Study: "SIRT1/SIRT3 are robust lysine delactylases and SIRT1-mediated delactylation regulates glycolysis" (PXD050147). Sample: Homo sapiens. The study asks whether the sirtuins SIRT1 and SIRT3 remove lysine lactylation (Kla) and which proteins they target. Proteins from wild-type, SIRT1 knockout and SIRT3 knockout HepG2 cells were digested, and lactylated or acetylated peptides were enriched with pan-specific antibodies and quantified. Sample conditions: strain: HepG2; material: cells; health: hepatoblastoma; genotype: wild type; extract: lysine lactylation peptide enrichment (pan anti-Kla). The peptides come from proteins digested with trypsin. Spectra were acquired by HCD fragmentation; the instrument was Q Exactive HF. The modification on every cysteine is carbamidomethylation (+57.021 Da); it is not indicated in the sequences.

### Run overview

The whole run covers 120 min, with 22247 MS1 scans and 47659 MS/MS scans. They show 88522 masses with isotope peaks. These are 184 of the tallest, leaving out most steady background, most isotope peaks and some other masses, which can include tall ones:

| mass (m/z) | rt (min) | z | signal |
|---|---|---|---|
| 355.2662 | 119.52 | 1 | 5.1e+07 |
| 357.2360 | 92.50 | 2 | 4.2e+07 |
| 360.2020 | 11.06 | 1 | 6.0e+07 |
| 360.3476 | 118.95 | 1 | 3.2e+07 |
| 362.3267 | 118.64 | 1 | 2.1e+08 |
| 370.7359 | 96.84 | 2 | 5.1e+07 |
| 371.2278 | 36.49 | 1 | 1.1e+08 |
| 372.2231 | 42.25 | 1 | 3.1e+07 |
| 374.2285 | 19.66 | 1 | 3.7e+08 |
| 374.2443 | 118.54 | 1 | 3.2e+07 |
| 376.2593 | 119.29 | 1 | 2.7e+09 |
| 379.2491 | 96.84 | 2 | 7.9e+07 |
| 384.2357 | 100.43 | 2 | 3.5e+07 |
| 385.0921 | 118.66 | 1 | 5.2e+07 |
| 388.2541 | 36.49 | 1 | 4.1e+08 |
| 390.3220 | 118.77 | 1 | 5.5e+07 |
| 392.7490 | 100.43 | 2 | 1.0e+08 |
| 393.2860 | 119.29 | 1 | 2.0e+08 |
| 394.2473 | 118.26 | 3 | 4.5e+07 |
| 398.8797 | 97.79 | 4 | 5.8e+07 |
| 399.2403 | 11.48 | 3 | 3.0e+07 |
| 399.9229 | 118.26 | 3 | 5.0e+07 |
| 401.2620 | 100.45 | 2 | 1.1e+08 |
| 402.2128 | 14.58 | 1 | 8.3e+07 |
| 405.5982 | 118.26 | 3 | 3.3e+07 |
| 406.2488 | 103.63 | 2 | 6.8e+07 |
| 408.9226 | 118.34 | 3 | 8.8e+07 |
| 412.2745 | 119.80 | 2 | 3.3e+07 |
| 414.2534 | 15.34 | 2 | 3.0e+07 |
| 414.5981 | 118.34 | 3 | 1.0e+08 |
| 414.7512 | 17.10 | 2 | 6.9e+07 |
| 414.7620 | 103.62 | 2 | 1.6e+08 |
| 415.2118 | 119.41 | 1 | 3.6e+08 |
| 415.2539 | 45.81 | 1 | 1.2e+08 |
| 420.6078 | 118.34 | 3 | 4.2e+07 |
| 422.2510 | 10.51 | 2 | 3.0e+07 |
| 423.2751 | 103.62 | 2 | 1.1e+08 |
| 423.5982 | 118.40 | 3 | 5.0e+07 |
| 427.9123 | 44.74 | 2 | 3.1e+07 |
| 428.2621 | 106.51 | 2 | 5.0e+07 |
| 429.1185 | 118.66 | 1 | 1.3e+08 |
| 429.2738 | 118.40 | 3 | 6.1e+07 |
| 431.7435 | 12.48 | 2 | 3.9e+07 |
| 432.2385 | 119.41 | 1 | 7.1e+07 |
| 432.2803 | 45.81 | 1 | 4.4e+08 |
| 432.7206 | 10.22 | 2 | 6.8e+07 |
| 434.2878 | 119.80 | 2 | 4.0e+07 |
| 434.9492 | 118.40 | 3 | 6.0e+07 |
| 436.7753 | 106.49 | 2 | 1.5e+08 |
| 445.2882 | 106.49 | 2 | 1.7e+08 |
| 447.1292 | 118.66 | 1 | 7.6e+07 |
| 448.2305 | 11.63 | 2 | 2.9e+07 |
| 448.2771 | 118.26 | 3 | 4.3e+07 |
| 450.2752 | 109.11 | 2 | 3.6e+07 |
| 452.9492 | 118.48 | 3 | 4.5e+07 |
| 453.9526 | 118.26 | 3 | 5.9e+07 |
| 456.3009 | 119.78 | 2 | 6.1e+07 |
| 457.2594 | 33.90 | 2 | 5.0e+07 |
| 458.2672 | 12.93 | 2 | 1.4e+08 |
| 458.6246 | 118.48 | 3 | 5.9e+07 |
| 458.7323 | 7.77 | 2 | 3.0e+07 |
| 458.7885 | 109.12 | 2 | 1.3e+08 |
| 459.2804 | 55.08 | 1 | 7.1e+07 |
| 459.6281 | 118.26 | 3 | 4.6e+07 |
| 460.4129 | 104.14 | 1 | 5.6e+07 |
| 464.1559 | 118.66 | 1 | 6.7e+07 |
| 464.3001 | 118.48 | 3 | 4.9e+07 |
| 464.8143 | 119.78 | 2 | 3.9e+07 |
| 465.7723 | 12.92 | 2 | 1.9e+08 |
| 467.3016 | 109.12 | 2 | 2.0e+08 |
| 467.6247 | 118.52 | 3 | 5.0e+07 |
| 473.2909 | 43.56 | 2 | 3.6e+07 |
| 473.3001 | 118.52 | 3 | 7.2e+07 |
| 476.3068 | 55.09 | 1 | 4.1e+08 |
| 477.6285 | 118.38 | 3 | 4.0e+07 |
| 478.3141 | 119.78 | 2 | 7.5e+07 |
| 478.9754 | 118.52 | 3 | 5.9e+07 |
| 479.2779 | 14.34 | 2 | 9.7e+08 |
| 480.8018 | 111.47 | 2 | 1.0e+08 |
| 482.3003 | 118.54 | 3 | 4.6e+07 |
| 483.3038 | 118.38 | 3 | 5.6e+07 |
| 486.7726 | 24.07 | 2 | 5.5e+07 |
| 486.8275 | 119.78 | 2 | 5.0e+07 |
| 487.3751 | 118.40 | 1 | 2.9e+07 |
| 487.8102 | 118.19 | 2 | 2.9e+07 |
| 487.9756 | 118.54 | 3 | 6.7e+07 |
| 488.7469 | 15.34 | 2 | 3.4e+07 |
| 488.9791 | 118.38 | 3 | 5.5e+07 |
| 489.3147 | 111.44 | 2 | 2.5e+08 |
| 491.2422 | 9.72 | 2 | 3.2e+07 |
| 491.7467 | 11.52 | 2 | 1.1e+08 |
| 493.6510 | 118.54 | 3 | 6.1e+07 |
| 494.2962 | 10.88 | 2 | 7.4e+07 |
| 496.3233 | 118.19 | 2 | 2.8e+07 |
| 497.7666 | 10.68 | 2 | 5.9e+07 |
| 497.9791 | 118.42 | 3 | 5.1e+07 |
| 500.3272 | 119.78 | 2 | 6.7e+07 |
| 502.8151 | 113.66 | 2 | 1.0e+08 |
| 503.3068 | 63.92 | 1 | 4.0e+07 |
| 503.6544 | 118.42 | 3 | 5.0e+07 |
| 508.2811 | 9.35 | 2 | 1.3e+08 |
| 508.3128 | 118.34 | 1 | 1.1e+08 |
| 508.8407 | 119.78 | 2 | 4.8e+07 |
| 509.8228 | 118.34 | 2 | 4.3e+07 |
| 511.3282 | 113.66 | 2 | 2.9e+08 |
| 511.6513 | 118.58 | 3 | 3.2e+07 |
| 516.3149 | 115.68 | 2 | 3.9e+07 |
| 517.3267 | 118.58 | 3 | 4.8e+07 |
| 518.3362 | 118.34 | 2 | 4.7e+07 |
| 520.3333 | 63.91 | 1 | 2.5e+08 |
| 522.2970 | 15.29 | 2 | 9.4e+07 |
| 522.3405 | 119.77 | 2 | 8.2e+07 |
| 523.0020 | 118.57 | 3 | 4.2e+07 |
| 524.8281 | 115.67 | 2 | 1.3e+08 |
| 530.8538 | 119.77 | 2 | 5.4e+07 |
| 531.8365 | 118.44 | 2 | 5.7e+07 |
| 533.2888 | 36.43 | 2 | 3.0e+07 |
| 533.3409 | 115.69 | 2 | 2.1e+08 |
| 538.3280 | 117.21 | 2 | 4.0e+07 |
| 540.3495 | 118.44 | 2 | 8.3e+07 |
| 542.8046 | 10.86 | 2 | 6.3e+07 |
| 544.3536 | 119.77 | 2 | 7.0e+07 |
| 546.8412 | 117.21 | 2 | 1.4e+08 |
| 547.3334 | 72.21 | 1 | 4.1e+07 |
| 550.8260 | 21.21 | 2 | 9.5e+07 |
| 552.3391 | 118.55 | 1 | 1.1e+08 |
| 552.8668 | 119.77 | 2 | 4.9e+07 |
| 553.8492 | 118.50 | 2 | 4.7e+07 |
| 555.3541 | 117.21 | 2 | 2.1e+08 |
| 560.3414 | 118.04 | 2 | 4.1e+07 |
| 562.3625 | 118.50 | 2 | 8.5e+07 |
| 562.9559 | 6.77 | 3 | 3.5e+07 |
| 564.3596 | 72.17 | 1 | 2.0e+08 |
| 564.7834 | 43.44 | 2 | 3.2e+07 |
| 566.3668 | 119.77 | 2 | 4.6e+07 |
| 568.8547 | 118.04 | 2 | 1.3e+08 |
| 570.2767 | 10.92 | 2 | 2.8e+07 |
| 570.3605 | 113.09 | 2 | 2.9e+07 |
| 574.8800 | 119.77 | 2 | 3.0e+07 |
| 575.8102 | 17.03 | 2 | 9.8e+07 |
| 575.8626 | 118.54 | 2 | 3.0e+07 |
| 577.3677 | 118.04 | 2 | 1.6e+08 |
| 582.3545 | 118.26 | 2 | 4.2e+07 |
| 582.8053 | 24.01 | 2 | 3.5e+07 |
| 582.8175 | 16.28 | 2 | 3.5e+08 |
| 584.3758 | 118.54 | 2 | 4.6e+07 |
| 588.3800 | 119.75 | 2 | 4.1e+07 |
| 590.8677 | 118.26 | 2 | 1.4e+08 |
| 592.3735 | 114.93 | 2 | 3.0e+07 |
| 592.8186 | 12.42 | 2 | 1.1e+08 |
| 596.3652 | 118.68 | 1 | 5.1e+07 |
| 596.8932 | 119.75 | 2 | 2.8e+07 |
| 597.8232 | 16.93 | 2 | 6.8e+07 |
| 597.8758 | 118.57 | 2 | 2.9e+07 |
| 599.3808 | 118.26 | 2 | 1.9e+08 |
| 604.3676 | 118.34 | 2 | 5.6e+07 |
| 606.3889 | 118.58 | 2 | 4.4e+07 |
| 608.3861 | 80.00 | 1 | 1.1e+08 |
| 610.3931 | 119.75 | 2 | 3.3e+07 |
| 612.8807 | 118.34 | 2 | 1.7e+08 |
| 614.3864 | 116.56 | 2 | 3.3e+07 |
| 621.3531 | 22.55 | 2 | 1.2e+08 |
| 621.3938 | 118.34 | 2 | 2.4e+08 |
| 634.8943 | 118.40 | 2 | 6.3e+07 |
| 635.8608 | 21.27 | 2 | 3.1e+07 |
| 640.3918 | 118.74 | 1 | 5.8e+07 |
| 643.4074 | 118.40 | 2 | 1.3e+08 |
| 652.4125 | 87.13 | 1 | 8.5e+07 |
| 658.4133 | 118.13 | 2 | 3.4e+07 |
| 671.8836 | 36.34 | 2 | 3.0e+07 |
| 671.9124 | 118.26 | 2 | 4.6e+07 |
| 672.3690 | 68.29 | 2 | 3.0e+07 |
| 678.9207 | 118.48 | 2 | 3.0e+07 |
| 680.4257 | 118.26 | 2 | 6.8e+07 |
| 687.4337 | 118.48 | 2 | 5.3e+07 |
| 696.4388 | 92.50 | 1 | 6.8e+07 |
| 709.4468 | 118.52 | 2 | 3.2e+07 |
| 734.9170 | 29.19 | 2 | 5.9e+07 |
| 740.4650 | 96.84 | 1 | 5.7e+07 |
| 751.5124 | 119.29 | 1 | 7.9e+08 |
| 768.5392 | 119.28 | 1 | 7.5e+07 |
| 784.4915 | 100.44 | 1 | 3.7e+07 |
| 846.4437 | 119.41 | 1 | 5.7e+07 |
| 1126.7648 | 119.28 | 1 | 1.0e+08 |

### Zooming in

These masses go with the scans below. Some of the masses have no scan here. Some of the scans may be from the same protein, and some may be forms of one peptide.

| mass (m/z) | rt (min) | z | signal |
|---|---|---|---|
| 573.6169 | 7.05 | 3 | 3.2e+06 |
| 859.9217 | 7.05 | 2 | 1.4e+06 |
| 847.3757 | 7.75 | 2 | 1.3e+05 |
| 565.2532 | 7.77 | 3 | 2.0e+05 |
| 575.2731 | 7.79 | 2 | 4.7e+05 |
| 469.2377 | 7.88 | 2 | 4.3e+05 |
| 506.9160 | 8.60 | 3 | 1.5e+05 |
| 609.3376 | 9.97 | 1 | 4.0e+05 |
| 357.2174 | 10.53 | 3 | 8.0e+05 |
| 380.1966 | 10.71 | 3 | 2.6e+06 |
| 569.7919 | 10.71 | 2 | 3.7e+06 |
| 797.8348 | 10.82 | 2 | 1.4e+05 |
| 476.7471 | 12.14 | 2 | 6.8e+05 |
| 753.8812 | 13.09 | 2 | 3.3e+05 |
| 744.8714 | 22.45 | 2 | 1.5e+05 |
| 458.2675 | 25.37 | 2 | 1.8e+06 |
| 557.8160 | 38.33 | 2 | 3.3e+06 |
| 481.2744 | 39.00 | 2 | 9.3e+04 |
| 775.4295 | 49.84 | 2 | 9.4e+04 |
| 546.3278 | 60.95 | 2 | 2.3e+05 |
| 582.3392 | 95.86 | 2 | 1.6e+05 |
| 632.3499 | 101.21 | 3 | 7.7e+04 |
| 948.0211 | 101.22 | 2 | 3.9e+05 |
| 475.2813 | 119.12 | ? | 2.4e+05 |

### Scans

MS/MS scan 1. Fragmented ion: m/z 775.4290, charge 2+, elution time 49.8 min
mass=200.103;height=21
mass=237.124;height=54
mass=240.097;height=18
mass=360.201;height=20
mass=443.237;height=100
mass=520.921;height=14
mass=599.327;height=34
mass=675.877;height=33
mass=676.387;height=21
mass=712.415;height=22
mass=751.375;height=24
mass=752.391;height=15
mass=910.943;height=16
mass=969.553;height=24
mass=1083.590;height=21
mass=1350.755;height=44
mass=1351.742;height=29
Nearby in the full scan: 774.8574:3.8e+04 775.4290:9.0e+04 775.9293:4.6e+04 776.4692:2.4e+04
Proposed peptide: AQPAVNGK[+72.0211]LGVPNGR, probability 0.40
What each peak is: [(443.24, "y4"), (599.33, "y6 +GV"), (712.42, "y7 +L"), (969.55, "y9 +GK[+72.0211]"), (1083.59, "y10 +N"), (1350.76, "y13 +PAV"), (675.88, "y13^2"), (200.10, "b2 +AQ")]

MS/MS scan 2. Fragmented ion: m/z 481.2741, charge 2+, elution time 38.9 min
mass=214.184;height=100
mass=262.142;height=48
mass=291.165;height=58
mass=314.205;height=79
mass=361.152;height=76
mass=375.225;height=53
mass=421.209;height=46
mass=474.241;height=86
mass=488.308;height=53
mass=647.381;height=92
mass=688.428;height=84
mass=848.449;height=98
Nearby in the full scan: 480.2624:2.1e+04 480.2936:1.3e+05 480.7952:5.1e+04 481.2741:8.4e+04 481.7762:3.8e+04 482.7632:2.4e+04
Proposed peptide: LCK[+72.0211]ILDK, probability 0.45; alternatively LCK[+72.0211]LLDK, probability 0.45
The I/L forms fit the peaks equally well.
What each peak is (top candidate): [(262.14, "y2 +DK"), (375.23, "y3 +L"), (488.31, "y4 +I"), (688.43, "y5 +K[+72.0211]"), (848.45, "y6 +C"), (474.24, "b3 +LCK[+72.0211]")]

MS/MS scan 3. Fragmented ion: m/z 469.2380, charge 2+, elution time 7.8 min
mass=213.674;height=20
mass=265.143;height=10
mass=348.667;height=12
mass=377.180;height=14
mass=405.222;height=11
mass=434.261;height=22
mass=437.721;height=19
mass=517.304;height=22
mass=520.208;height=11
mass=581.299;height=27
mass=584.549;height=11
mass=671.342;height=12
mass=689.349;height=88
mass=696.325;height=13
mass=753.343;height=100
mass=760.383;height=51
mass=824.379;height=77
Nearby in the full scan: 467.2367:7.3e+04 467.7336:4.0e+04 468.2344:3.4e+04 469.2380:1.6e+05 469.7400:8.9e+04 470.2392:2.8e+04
Proposed peptide: LAGDM[+15.9949]K[+72.0211]SK, probability 0.50; alternatively LAGDM[+15.9949]KSK[+72.0211], probability 0.25
Localization is not certain.
What each peak is (top candidate): [(434.26, "y3 +K[+72.0211]SK"), (581.30, "y4 +M[+15.9949]"), (696.33, "y5 +D"), (348.67, "y5^2"), (753.34, "y6 +G"), (377.18, "y6^2"), (824.38, "y7 +A"), (689.35, "y6-CH4SO"), (760.38, "y7-CH4SO"), (520.21, "internal-GDM[+15.9949]K[+72.0211]")]

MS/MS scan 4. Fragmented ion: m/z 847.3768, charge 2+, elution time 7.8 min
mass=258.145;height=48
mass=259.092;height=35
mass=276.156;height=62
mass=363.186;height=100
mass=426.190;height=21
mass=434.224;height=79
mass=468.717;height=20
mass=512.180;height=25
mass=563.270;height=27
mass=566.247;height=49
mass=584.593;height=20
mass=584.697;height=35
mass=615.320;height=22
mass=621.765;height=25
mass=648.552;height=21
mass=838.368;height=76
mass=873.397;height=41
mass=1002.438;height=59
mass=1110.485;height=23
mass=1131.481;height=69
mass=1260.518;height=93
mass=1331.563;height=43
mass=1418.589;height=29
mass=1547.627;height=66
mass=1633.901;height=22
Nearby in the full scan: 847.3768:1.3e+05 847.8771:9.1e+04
Proposed peptide: K[+72.0211]REEEEEEEASEK, probability 0.90
What each peak is: [(276.16, "y2 +EK"), (363.19, "y3 +S"), (434.22, "y4 +A"), (563.27, "y5 +E"), (615.32, "b4"), (873.40, "b6 +EE"), (1002.44, "b7 +E"), (1131.48, "b8 +E"), (566.25, "b8^2"), (1260.52, "b9 +E"), (1331.56, "b10 +A"), (1418.59, "b11 +S"), (1547.63, "b12 +E"), (258.15, "y2-H2O"), (621.77, "b9-H2O^2"), (838.37, "p-H2O^2"), (259.09, "internal-EE")]

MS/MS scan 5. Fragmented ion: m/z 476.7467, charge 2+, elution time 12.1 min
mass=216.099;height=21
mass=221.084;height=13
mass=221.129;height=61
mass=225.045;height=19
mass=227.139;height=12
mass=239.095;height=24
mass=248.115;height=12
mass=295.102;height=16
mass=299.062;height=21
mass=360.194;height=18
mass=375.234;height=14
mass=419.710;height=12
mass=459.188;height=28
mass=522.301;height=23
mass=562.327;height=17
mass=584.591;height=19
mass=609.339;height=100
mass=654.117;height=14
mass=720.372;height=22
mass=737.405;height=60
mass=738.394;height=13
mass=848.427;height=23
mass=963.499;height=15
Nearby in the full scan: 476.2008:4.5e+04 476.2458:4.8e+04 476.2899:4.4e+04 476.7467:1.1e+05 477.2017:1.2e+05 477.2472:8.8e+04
Proposed peptide: NTQSFK[+72.0211]R, probability 0.80; alternatively TNQFSVTR, probability 0.10
The fragments do not clearly separate these candidates.
What each peak is (top candidate): [(375.23, "y2 +K[+72.0211]R"), (522.30, "y3 +F"), (609.34, "y4 +S"), (737.41, "y5 +Q"), (216.10, "b2 +NT"), (720.37, "y5-NH3"), (360.19, "y5-H2O^2")]

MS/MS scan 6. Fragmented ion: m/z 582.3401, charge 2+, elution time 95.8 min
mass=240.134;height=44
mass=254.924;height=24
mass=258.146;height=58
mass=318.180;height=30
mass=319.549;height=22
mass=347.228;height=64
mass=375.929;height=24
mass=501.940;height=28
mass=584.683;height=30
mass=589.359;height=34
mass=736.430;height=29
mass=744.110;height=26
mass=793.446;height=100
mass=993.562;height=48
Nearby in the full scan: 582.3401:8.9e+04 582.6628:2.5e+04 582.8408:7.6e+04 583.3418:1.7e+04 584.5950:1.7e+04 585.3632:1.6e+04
Proposed peptide: GLSLGFLEK[+72.0211]K, probability 0.65; alternatively GLSLGFLEKK[+72.0211], probability 0.10
Localization is not certain.
What each peak is (top candidate): [(347.23, "y2 +K[+72.0211]K"), (589.36, "y4 +LE"), (736.43, "y5 +F"), (793.45, "y6 +G"), (993.56, "y8 +SL"), (258.15, "b3 +GLS"), (240.13, "b3-H2O"), (318.18, "internal-LGF")]

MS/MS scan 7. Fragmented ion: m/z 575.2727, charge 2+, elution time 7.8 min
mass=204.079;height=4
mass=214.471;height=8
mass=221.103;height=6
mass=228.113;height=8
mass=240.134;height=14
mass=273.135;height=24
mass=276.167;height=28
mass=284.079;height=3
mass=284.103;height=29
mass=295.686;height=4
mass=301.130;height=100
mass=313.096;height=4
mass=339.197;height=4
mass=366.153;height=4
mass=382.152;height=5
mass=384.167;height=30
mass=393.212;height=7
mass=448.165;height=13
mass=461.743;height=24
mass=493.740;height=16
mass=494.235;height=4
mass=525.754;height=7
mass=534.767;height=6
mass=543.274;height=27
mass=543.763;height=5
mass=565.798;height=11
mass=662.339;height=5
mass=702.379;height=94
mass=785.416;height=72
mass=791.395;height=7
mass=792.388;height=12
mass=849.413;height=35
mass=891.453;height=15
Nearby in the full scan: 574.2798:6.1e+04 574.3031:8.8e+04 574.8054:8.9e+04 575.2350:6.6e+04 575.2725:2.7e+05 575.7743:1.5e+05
Proposed peptide: YHM[+15.9949]PK[+72.0211]ETR, probability 0.85
What each peak is: [(276.17, "y2 +TR"), (702.38, "y5 +PK[+72.0211]E"), (849.41, "y6 +M[+15.9949]"), (493.74, "y7^2 +H"), (301.13, "b2 +YH"), (448.17, "b3 +M[+15.9949]"), (785.42, "y6-CH4SO"), (461.74, "y7-CH4SO^2"), (384.17, "b3-CH4SO"), (273.14, "a2"), (543.27, "p-CH4SO^2"), (382.15, "internal-HM[+15.9949]P")]

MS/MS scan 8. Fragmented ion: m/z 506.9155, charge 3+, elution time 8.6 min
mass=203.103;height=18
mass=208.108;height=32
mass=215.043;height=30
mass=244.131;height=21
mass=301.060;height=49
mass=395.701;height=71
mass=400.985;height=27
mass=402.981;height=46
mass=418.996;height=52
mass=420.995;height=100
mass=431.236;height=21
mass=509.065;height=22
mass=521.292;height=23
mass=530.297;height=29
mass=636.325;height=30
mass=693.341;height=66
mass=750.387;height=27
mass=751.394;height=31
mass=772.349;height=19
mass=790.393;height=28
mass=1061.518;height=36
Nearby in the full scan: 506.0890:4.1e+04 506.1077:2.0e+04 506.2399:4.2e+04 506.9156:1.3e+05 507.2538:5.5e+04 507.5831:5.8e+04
Proposed peptide: VDDKPSSPGDSSK[+72.0211]K, probability 0.35
What each peak is: [(521.29, "y4"), (636.33, "y5 +D"), (693.34, "y6 +G"), (790.39, "y7 +P"), (395.70, "y7^2"), (1061.52, "y10 +PSS")]

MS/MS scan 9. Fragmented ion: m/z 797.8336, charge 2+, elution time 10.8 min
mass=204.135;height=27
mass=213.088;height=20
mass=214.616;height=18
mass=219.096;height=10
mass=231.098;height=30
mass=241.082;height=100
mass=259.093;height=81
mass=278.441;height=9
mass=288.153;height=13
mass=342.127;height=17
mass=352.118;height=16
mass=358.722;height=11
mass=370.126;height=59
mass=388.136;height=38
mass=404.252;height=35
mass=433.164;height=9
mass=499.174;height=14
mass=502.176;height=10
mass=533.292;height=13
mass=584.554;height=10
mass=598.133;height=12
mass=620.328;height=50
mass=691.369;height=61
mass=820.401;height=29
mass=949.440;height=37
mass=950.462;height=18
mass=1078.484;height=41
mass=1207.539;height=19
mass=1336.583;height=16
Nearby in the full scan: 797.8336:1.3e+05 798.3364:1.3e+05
Proposed peptide: EEEEEEEASEK[+72.0211]GK, probability 0.90
What each peak is: [(204.14, "y2 +GK"), (404.25, "y3 +K[+72.0211]"), (533.29, "y4 +E"), (620.33, "y5 +S"), (691.37, "y6 +A"), (820.40, "y7 +E"), (949.44, "y8 +E"), (1078.48, "y9 +E"), (1207.54, "y10 +E"), (1336.58, "y11 +E"), (259.09, "b2 +EE"), (388.14, "b3 +E"), (241.08, "b2-H2O"), (370.13, "b3-H2O"), (499.17, "b4-H2O"), (231.10, "a2")]

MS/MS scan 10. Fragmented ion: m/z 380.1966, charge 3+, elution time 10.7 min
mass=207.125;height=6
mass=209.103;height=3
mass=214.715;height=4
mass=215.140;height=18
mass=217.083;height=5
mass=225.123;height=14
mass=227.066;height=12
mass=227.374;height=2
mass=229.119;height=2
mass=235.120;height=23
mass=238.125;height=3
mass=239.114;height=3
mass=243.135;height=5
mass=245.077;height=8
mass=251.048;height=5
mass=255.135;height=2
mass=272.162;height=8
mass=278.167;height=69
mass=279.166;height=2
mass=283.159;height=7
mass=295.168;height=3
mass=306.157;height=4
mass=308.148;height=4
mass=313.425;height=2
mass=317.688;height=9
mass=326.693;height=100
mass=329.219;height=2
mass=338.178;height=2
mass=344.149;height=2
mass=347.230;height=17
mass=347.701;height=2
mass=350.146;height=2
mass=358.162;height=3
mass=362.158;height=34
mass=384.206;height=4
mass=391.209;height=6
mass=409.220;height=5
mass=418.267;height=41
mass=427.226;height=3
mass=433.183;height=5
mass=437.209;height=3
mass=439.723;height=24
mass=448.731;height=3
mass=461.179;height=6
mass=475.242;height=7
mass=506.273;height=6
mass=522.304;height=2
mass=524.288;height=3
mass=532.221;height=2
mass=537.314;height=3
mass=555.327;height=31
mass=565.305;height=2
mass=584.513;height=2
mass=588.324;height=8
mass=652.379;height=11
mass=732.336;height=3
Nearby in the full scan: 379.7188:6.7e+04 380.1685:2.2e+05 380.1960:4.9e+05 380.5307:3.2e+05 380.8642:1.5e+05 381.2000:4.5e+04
Proposed peptide: ELEDPHAK[+72.0211]K, probability 0.85; alternatively ELEDPHAKK[+72.0211], probability 0.05
Localization is not certain.
What each peak is (top candidate): [(347.23, "y2 +K[+72.0211]K"), (418.27, "y3 +A"), (555.33, "y4 +H"), (278.17, "y4^2"), (652.38, "y5 +P"), (326.69, "y5^2"), (384.21, "y6^2 +D"), (448.73, "y7^2 +E"), (243.14, "b2 +EL"), (329.22, "y2-H2O"), (537.31, "y4-H2O"), (439.72, "y7-H2O^2"), (225.12, "b2-H2O"), (215.14, "a2"), (207.13, "internal-PH-CO"), (209.10, "internal-HA"), (217.08, "internal-ED-CO"), (227.07, "internal-ED-H2O"), (235.12, "internal-PH"), (245.08, "internal-ED"), (272.16, "internal-AK[+72.0211]"), (306.16, "internal-PHA"), (350.15, "internal-DPH"), (358.16, "internal-LED"), (409.22, "internal-HAK[+72.0211]"), (506.27, "internal-PHAK[+72.0211]")]

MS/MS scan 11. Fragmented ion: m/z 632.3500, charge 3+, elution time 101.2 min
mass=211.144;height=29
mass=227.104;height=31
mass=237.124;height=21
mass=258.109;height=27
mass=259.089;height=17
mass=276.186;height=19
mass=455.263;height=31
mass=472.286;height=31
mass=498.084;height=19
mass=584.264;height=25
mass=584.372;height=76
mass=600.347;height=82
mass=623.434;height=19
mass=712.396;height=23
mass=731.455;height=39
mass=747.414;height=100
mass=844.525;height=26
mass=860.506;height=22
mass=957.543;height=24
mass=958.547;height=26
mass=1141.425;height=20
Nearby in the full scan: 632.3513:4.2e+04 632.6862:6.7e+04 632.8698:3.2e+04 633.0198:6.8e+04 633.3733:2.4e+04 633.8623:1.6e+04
Proposed peptide: QEILVEPEPLFGAPK[+72.0211]R, probability 0.40
What each peak is: [(472.29, "y3 +PK[+72.0211]R"), (600.35, "y5 +GA"), (747.41, "y6 +F"), (860.51, "y7 +L"), (957.54, "y8 +P"), (258.11, "b2 +QE"), (712.40, "b6"), (455.26, "y3-NH3"), (211.14, "internal-PL"), (227.10, "internal-EP"), (958.55, "y8+i")]

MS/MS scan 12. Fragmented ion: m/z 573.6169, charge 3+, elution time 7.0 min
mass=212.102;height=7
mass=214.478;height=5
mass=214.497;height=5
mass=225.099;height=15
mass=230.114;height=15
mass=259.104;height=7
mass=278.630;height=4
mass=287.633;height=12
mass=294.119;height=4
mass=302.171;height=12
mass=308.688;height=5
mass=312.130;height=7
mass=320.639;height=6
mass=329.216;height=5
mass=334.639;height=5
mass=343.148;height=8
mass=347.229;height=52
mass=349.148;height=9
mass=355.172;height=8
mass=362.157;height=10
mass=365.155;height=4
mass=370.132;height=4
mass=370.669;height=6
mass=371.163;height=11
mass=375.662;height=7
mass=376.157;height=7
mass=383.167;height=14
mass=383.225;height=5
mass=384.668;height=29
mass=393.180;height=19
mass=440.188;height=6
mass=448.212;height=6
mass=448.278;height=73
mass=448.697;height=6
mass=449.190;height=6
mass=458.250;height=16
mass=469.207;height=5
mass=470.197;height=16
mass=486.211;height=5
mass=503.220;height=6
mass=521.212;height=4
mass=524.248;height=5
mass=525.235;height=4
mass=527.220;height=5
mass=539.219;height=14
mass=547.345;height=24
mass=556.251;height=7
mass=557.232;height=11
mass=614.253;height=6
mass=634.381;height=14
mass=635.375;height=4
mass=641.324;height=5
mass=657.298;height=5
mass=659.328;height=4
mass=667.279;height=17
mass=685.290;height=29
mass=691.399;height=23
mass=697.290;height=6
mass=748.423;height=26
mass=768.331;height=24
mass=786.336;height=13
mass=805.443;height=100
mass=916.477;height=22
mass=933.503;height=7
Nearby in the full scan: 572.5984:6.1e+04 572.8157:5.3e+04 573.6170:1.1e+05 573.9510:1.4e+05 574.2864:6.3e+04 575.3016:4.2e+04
Proposed peptide: ASSHSSQTQGGGSVTK[+72.0211]K, probability 0.90
What each peak is: [(347.23, "y2 +K[+72.0211]K"), (448.28, "y3 +T"), (547.35, "y4 +V"), (634.38, "y5 +S"), (691.40, "y6 +G"), (748.42, "y7 +G"), (805.44, "y8 +G"), (933.50, "y9 +Q"), (383.17, "b4"), (470.20, "b5 +S"), (557.23, "b6 +S"), (685.29, "b7 +Q"), (343.15, "b7^2"), (786.34, "b8 +T"), (486.21, "b10^2 +QG"), (329.22, "y2-H2O"), (308.69, "y5-H2O^2"), (916.48, "y9-NH3"), (458.25, "y9-H2O^2"), (365.16, "b4-H2O"), (539.22, "b6-H2O"), (667.28, "b7-H2O"), (334.64, "b7-NH3^2"), (768.33, "b8-H2O"), (384.67, "b8-H2O^2"), (448.70, "b9-H2O^2"), (449.19, "b9-NH3^2"), (355.17, "a4"), (657.30, "a7"), (212.10, "internal-QT-H2O"), (225.10, "internal-SH"), (230.11, "internal-QT"), (259.10, "internal-GGGS"), (294.12, "internal-SSH-H2O"), (302.17, "internal-TK[+72.0211]"), (312.13, "internal-SSH"), (440.19, "internal-HSSQ")]

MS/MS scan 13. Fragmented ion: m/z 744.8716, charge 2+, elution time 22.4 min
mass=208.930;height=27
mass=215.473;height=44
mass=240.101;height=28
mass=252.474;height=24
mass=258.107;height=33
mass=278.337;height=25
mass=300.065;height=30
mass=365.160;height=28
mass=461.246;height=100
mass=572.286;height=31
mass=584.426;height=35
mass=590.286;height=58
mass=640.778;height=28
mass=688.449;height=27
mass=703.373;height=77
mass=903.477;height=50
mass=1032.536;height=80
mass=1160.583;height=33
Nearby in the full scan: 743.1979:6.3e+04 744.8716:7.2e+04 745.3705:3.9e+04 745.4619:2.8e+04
Proposed peptide: AAGEQEK[+72.0211]LEATNR, probability 0.90
What each peak is: [(461.25, "y4"), (590.29, "y5 +E"), (703.37, "y6 +L"), (903.48, "y7 +K[+72.0211]"), (1032.54, "y8 +E"), (1160.58, "y9 +Q"), (572.29, "y5-H2O"), (258.11, "internal-EQ")]

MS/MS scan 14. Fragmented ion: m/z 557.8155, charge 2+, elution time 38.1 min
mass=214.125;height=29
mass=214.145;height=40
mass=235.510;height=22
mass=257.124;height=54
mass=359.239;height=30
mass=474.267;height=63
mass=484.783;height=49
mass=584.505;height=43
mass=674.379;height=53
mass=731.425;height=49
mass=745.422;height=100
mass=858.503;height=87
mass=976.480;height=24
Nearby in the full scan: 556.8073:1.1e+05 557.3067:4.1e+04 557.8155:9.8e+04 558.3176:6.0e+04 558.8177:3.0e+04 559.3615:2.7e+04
Proposed peptide: GAQLAK[+72.0211]DIAR, probability 0.90
What each peak is: [(359.24, "y3 +IAR"), (474.27, "y4 +D"), (674.38, "y5 +K[+72.0211]"), (745.42, "y6 +A"), (858.50, "y7 +L"), (257.12, "b3 +GAQ"), (484.78, "y8-H2O^2")]

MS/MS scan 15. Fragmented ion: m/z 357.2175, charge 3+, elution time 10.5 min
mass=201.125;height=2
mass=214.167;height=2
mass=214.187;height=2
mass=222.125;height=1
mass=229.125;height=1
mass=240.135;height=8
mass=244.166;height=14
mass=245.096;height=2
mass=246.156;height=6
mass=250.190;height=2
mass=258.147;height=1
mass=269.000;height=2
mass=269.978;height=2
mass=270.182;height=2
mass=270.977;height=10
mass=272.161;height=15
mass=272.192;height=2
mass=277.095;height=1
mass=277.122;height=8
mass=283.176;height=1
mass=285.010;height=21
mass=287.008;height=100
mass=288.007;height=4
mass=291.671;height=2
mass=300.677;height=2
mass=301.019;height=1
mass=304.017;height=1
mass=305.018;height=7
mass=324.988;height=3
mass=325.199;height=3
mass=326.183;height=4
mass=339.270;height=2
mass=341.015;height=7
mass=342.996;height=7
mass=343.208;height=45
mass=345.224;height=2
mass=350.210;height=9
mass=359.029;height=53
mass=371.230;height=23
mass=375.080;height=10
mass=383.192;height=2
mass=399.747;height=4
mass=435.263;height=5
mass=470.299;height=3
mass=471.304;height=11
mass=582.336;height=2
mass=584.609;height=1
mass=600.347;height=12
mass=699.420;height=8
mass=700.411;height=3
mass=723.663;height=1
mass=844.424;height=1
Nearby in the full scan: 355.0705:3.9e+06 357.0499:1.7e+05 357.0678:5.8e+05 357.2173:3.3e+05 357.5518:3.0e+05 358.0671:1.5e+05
Proposed peptide: K[+72.0211]AVVEKPAR, probability 0.90
What each peak is: [(246.16, "y2 +AR"), (343.21, "y3 +P"), (471.30, "y4 +K"), (600.35, "y5 +E"), (300.68, "y5^2"), (699.42, "y6 +V"), (350.21, "y6^2"), (399.75, "y7^2 +V"), (435.26, "y8^2 +A"), (272.16, "b2 +K[+72.0211]A"), (371.23, "b3 +V"), (470.30, "b4 +V"), (325.20, "y3-H2O"), (326.18, "y3-NH3"), (582.34, "y5-H2O"), (291.67, "y5-H2O^2"), (244.17, "a2"), (270.18, "internal-AVV")]

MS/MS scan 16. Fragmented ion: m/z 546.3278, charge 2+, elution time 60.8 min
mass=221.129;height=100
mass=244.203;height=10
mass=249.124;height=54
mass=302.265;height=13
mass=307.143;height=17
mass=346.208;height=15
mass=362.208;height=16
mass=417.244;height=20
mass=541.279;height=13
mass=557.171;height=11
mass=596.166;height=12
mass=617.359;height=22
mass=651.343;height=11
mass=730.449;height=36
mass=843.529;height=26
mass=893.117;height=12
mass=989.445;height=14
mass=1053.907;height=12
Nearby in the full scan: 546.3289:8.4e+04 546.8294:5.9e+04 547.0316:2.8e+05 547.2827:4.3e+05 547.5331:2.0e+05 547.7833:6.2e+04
Proposed peptide: TFLLK[+72.0211]AQAK, probability 0.90
What each peak is: [(346.21, "y3 +QAK"), (417.24, "y4 +A"), (617.36, "y5 +K[+72.0211]"), (730.45, "y6 +L"), (843.53, "y7 +L"), (249.12, "b2 +TF"), (362.21, "b3 +L"), (221.13, "a2")]

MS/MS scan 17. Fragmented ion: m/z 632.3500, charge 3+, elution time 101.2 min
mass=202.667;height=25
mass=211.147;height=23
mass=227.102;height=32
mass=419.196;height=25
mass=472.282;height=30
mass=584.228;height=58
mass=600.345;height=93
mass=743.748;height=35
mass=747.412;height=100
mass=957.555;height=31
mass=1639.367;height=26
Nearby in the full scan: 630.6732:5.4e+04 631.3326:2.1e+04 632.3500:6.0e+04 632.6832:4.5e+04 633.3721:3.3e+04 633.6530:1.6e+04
Proposed peptide: QEILVEPEPLFGAPK[+72.0211]R, probability 0.40
What each peak is: [(472.28, "y3 +PK[+72.0211]R"), (600.35, "y5 +GA"), (747.41, "y6 +F"), (957.56, "y8 +PL"), (227.10, "internal-EP")]

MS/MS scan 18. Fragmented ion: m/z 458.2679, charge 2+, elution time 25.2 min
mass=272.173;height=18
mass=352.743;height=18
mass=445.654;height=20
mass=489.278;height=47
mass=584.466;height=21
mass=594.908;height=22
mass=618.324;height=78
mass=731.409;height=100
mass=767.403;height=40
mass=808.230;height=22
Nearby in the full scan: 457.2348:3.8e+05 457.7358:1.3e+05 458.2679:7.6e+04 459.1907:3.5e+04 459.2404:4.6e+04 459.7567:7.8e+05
Proposed peptide: ALLEK[+72.0211]NR, probability 0.85
What each peak is: [(489.28, "y3 +K[+72.0211]NR"), (618.32, "y4 +E"), (731.41, "y5 +L")]

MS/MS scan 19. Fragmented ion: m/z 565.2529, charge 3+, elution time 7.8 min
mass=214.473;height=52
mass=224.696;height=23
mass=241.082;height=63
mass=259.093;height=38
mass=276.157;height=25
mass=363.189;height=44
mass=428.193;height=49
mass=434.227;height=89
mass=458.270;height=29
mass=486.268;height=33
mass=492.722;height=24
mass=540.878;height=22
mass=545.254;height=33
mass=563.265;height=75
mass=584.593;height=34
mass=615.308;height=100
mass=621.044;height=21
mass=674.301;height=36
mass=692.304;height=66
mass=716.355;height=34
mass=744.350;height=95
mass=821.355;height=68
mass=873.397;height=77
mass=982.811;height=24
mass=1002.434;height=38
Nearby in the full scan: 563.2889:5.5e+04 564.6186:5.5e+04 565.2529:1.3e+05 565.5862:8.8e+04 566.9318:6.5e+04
Same neutral mass as scan 4, at another charge and at about the same time. Recurring here: that scan's b4, b6, b7, y2, y3, y4 and y5.
Proposed peptide: K[+72.0211]REEEEEEEASEK, probability 0.90
What each peak is: [(276.16, "y2 +EK"), (363.19, "y3 +S"), (434.23, "y4 +A"), (563.27, "y5 +E"), (692.30, "y6 +E"), (821.36, "y7 +E"), (486.27, "b3 +K[+72.0211]RE"), (615.31, "b4 +E"), (744.35, "b5 +E"), (873.40, "b6 +E"), (1002.43, "b7 +E"), (545.25, "y5-H2O"), (674.30, "y6-H2O"), (428.19, "b6-H2O^2"), (492.72, "b7-H2O^2"), (458.27, "a3"), (716.36, "a5"), (241.08, "internal-EE-H2O"), (259.09, "internal-EE")]

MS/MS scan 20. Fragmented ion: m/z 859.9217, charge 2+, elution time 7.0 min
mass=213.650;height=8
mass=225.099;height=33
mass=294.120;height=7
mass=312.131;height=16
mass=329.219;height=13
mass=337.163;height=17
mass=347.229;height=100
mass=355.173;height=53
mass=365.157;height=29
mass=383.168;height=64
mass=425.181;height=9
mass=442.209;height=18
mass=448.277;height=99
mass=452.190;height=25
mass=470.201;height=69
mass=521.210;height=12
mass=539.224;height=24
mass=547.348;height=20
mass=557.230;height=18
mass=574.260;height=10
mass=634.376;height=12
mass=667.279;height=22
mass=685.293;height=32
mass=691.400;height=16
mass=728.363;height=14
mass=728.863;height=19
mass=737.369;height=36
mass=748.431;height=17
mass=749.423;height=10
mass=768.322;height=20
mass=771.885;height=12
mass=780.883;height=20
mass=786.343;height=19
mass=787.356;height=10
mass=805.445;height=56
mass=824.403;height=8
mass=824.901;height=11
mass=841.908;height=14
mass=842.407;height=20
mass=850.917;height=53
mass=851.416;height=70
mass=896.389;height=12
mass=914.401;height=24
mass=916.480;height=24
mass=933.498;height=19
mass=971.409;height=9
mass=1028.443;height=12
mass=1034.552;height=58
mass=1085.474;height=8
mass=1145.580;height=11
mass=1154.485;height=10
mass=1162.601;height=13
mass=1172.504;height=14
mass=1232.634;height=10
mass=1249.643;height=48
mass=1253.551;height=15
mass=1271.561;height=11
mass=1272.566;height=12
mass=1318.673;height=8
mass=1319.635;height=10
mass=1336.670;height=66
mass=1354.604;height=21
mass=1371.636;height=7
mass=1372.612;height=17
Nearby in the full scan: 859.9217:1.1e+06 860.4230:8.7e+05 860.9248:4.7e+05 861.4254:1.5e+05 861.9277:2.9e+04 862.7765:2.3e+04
The same neutral mass as scan 12, in a different charge state and at about the same time. Recurring here: scan 12's y2, y3, y4, y5, y6, y7, y8 and y9.
Proposed peptide: ASSHSSQTQGGGSVTK[+72.0211]K, probability 0.90
What each peak is: [(347.23, "y2 +K[+72.0211]K"), (448.28, "y3 +T"), (547.35, "y4 +V"), (634.38, "y5 +S"), (691.40, "y6 +G"), (748.43, "y7 +G"), (805.45, "y8 +G"), (933.50, "y9 +Q"), (1034.55, "y10 +T"), (1162.60, "y11 +Q"), (1249.64, "y12 +S"), (1336.67, "y13 +S"), (737.37, "y14^2 +H"), (780.88, "y15^2 +S"), (824.40, "y16^2 +S"), (383.17, "b4"), (470.20, "b5 +S"), (557.23, "b6 +S"), (685.29, "b7 +Q"), (786.34, "b8 +T"), (914.40, "b9 +Q"), (971.41, "b10 +G"), (1028.44, "b11 +G"), (1085.47, "b12 +G"), (1172.50, "b13 +S"), (1271.56, "b14 +V"), (1372.61, "b15 +T"), (329.22, "y2-H2O"), (916.48, "y9-NH3"), (1145.58, "y11-NH3"), (1232.63, "y12-NH3"), (1318.67, "y13-H2O"), (1319.64, "y13-NH3"), (728.36, "y14-H2O^2"), (728.86, "y14-NH3^2"), (771.89, "y15-H2O^2"), (365.16, "b4-H2O"), (452.19, "b5-H2O"), (539.22, "b6-H2O"), (667.28, "b7-H2O"), (768.32, "b8-H2O"), (896.39, "b9-H2O"), (1154.49, "b13-H2O"), (1253.55, "b14-H2O"), (1354.60, "b15-H2O"), (355.17, "a4"), (442.21, "a5"), (850.92, "p-H2O^2"), (851.42, "p-NH3^2"), (225.10, "internal-SH"), (294.12, "internal-SSH-H2O"), (312.13, "internal-SSH"), (824.90, "y16^2+i"), (1272.57, "b14+i")]

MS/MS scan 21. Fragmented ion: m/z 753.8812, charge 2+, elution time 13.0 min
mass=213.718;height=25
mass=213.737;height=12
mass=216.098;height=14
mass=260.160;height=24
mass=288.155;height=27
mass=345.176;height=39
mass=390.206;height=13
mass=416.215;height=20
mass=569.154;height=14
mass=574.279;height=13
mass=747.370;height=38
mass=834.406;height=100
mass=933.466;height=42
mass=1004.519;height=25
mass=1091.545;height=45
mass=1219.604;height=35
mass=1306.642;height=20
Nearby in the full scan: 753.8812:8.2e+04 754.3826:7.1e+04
Proposed peptide: K[+72.0211]SGASAVSGGSGVSQR, probability 0.90
What each peak is: [(390.21, "y3 +SQR"), (747.37, "y8"), (834.41, "y9 +S"), (933.47, "y10 +V"), (1004.52, "y11 +A"), (1091.55, "y12 +S"), (1219.60, "y14 +GA"), (1306.64, "y15 +S"), (288.16, "b2 +K[+72.0211]S"), (345.18, "b3 +G"), (416.22, "b4 +A"), (574.28, "b6 +SA"), (260.16, "a2"), (216.10, "internal-SQ")]

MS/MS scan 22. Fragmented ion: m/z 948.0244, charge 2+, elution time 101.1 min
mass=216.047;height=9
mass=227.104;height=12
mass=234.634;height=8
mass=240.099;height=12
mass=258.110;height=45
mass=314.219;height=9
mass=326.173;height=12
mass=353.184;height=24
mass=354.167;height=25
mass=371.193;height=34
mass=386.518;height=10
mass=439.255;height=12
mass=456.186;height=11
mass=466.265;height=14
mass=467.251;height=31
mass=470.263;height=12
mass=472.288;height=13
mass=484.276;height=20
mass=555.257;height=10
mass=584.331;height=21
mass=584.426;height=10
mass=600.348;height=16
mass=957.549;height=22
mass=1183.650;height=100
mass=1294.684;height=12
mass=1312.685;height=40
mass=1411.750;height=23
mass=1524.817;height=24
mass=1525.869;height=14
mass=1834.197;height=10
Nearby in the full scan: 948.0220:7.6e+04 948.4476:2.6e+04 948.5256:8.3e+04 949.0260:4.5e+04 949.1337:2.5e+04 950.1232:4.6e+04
Proposed peptide: QEILVEPEPLFGAPK[+72.0211]R, probability 0.90
What each peak is: [(472.29, "y3 +PK[+72.0211]R"), (600.35, "y5 +GA"), (957.55, "y8 +PLF"), (1183.65, "y10 +PE"), (1312.69, "y11 +E"), (1411.75, "y12 +V"), (1524.82, "y13 +L"), (258.11, "b2 +QE"), (371.19, "b3 +I"), (484.28, "b4 +L"), (1294.68, "y11-H2O"), (240.10, "b2-H2O"), (353.18, "b3-H2O"), (354.17, "b3-NH3"), (466.27, "b4-H2O"), (467.25, "b4-NH3"), (227.10, "internal-EP"), (326.17, "internal-VEP"), (439.26, "internal-LVEP")]

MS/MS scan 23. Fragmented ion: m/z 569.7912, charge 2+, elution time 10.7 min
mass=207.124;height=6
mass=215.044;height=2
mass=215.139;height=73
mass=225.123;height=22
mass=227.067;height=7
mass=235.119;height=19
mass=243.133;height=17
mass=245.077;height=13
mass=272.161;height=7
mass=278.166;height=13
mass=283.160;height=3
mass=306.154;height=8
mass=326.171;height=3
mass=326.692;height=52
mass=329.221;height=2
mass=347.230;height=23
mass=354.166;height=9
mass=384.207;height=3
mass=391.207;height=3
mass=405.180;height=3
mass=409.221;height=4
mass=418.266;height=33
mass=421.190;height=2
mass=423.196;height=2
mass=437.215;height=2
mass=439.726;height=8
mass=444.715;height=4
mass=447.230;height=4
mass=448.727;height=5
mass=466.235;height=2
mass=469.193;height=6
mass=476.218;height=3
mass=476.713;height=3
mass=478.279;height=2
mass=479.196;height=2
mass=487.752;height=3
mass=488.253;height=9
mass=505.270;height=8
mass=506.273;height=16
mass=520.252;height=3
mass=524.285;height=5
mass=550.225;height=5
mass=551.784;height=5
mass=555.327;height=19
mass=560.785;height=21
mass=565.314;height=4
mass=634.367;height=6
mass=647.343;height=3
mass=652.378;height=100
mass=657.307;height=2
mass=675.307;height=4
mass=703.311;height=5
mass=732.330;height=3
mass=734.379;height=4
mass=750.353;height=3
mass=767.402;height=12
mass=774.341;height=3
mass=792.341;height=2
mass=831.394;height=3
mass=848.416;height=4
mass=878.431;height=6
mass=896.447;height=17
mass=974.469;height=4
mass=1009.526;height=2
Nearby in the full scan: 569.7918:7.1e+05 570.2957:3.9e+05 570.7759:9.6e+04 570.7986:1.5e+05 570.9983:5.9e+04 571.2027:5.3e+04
Same neutral mass as scan 10, at another charge and at about the same time. Recurring here: that scan's y2, y3, y4, y4^2, y5, y5^2, y6^2 and y7^2.
Proposed peptide: ELEDPHAK[+72.0211]K, probability 0.85
What each peak is: [(347.23, "y2 +K[+72.0211]K"), (418.27, "y3 +A"), (555.33, "y4 +H"), (278.17, "y4^2"), (652.38, "y5 +P"), (326.69, "y5^2"), (767.40, "y6 +D"), (384.21, "y6^2"), (896.45, "y7 +E"), (448.73, "y7^2"), (1009.53, "y8 +L"), (505.27, "y8^2"), (243.13, "b2 +EL"), (329.22, "y2-H2O"), (878.43, "y7-H2O"), (439.73, "y7-H2O^2"), (225.12, "b2-H2O"), (354.17, "b3-H2O"), (469.19, "b4-H2O"), (703.31, "b6-H2O"), (774.34, "b7-H2O"), (215.14, "a2"), (560.79, "p-H2O^2"), (207.12, "internal-PH-CO"), (227.07, "internal-ED-H2O"), (235.12, "internal-PH"), (245.08, "internal-ED"), (272.16, "internal-AK[+72.0211]"), (306.15, "internal-PHA"), (409.22, "internal-HAK[+72.0211]"), (506.27, "internal-PHAK[+72.0211]")]

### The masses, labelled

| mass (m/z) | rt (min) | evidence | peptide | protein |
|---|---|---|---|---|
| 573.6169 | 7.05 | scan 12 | ASSHSSQTQGGGSVTK[+72.0211]K | LMNA |
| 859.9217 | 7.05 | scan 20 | ASSHSSQTQGGGSVTK[+72.0211]K | LMNA |
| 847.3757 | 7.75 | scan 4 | K[+72.0211]REEEEEEEASEK | DHX16 |
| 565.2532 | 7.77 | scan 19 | K[+72.0211]REEEEEEEASEK | DHX16 |
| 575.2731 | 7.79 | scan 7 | YHM[+15.9949]PK[+72.0211]ETR | DHX16 |
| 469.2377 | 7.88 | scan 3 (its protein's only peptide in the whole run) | LAGDM[+15.9949]K[+72.0211]SK (uncertain) | NAP1L4, if the peptide is right (rests on one peptide) |
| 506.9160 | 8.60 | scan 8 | VDDKPSSPGDSSK[+72.0211]K (only a guess) | CBX8, if the peptide is right |
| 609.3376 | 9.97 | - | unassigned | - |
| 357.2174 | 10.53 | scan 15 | K[+72.0211]AVVEKPAR | DHX16 |
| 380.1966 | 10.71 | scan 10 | ELEDPHAK[+72.0211]K (site uncertain) | DHX16 |
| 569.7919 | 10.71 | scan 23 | ELEDPHAK[+72.0211]K | DHX16 |
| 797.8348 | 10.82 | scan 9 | EEEEEEEASEK[+72.0211]GK | DHX16 |
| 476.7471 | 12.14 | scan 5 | NTQSFK[+72.0211]R (uncertain) | MDN1, if the peptide is right |
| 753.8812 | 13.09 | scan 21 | K[+72.0211]SGASAVSGGSGVSQR | ELL |
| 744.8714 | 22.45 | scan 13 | AAGEQEK[+72.0211]LEATNR | DHX16 |
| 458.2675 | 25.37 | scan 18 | ALLEK[+72.0211]NR | DHX16 (or a close relative) |
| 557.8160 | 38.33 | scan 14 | GAQLAK[+72.0211]DIAR | SNRPA1 |
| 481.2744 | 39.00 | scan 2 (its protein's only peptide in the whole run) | LCK[+72.0211]ILDK (I or L uncertain) | ZNF639 (or a close relative) (rests on one peptide) |
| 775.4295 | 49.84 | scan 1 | AQPAVNGK[+72.0211]LGVPNGR (only a guess) | ELL, if the peptide is right |
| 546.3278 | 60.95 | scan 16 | TFLLK[+72.0211]AQAK | CBX8 |
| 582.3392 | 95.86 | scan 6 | GLSLGFLEK[+72.0211]K (uncertain) | MDN1, if the peptide is right |
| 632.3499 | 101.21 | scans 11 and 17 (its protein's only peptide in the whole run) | QEILVEPEPLFGAPK[+72.0211]R (only a guess) | UBXN7, if the peptide is right (rests on one peptide) |
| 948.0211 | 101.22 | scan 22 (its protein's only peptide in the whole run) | QEILVEPEPLFGAPK[+72.0211]R | UBXN7 (rests on one peptide) |
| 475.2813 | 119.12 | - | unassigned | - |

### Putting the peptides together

- Scans 4, 7, 9, 10, 13, 15, 18, 19 and 23: 7 peptides of Pre-mRNA-splicing factor ATP-dependent RNA helicase DHX16 (DHX16, O60231). These scans cover residues 73-81, 89-95, 131-145, 285-305 and 1020-1028 of its 1041 residues. 1 of the peptides could also come from a close relative.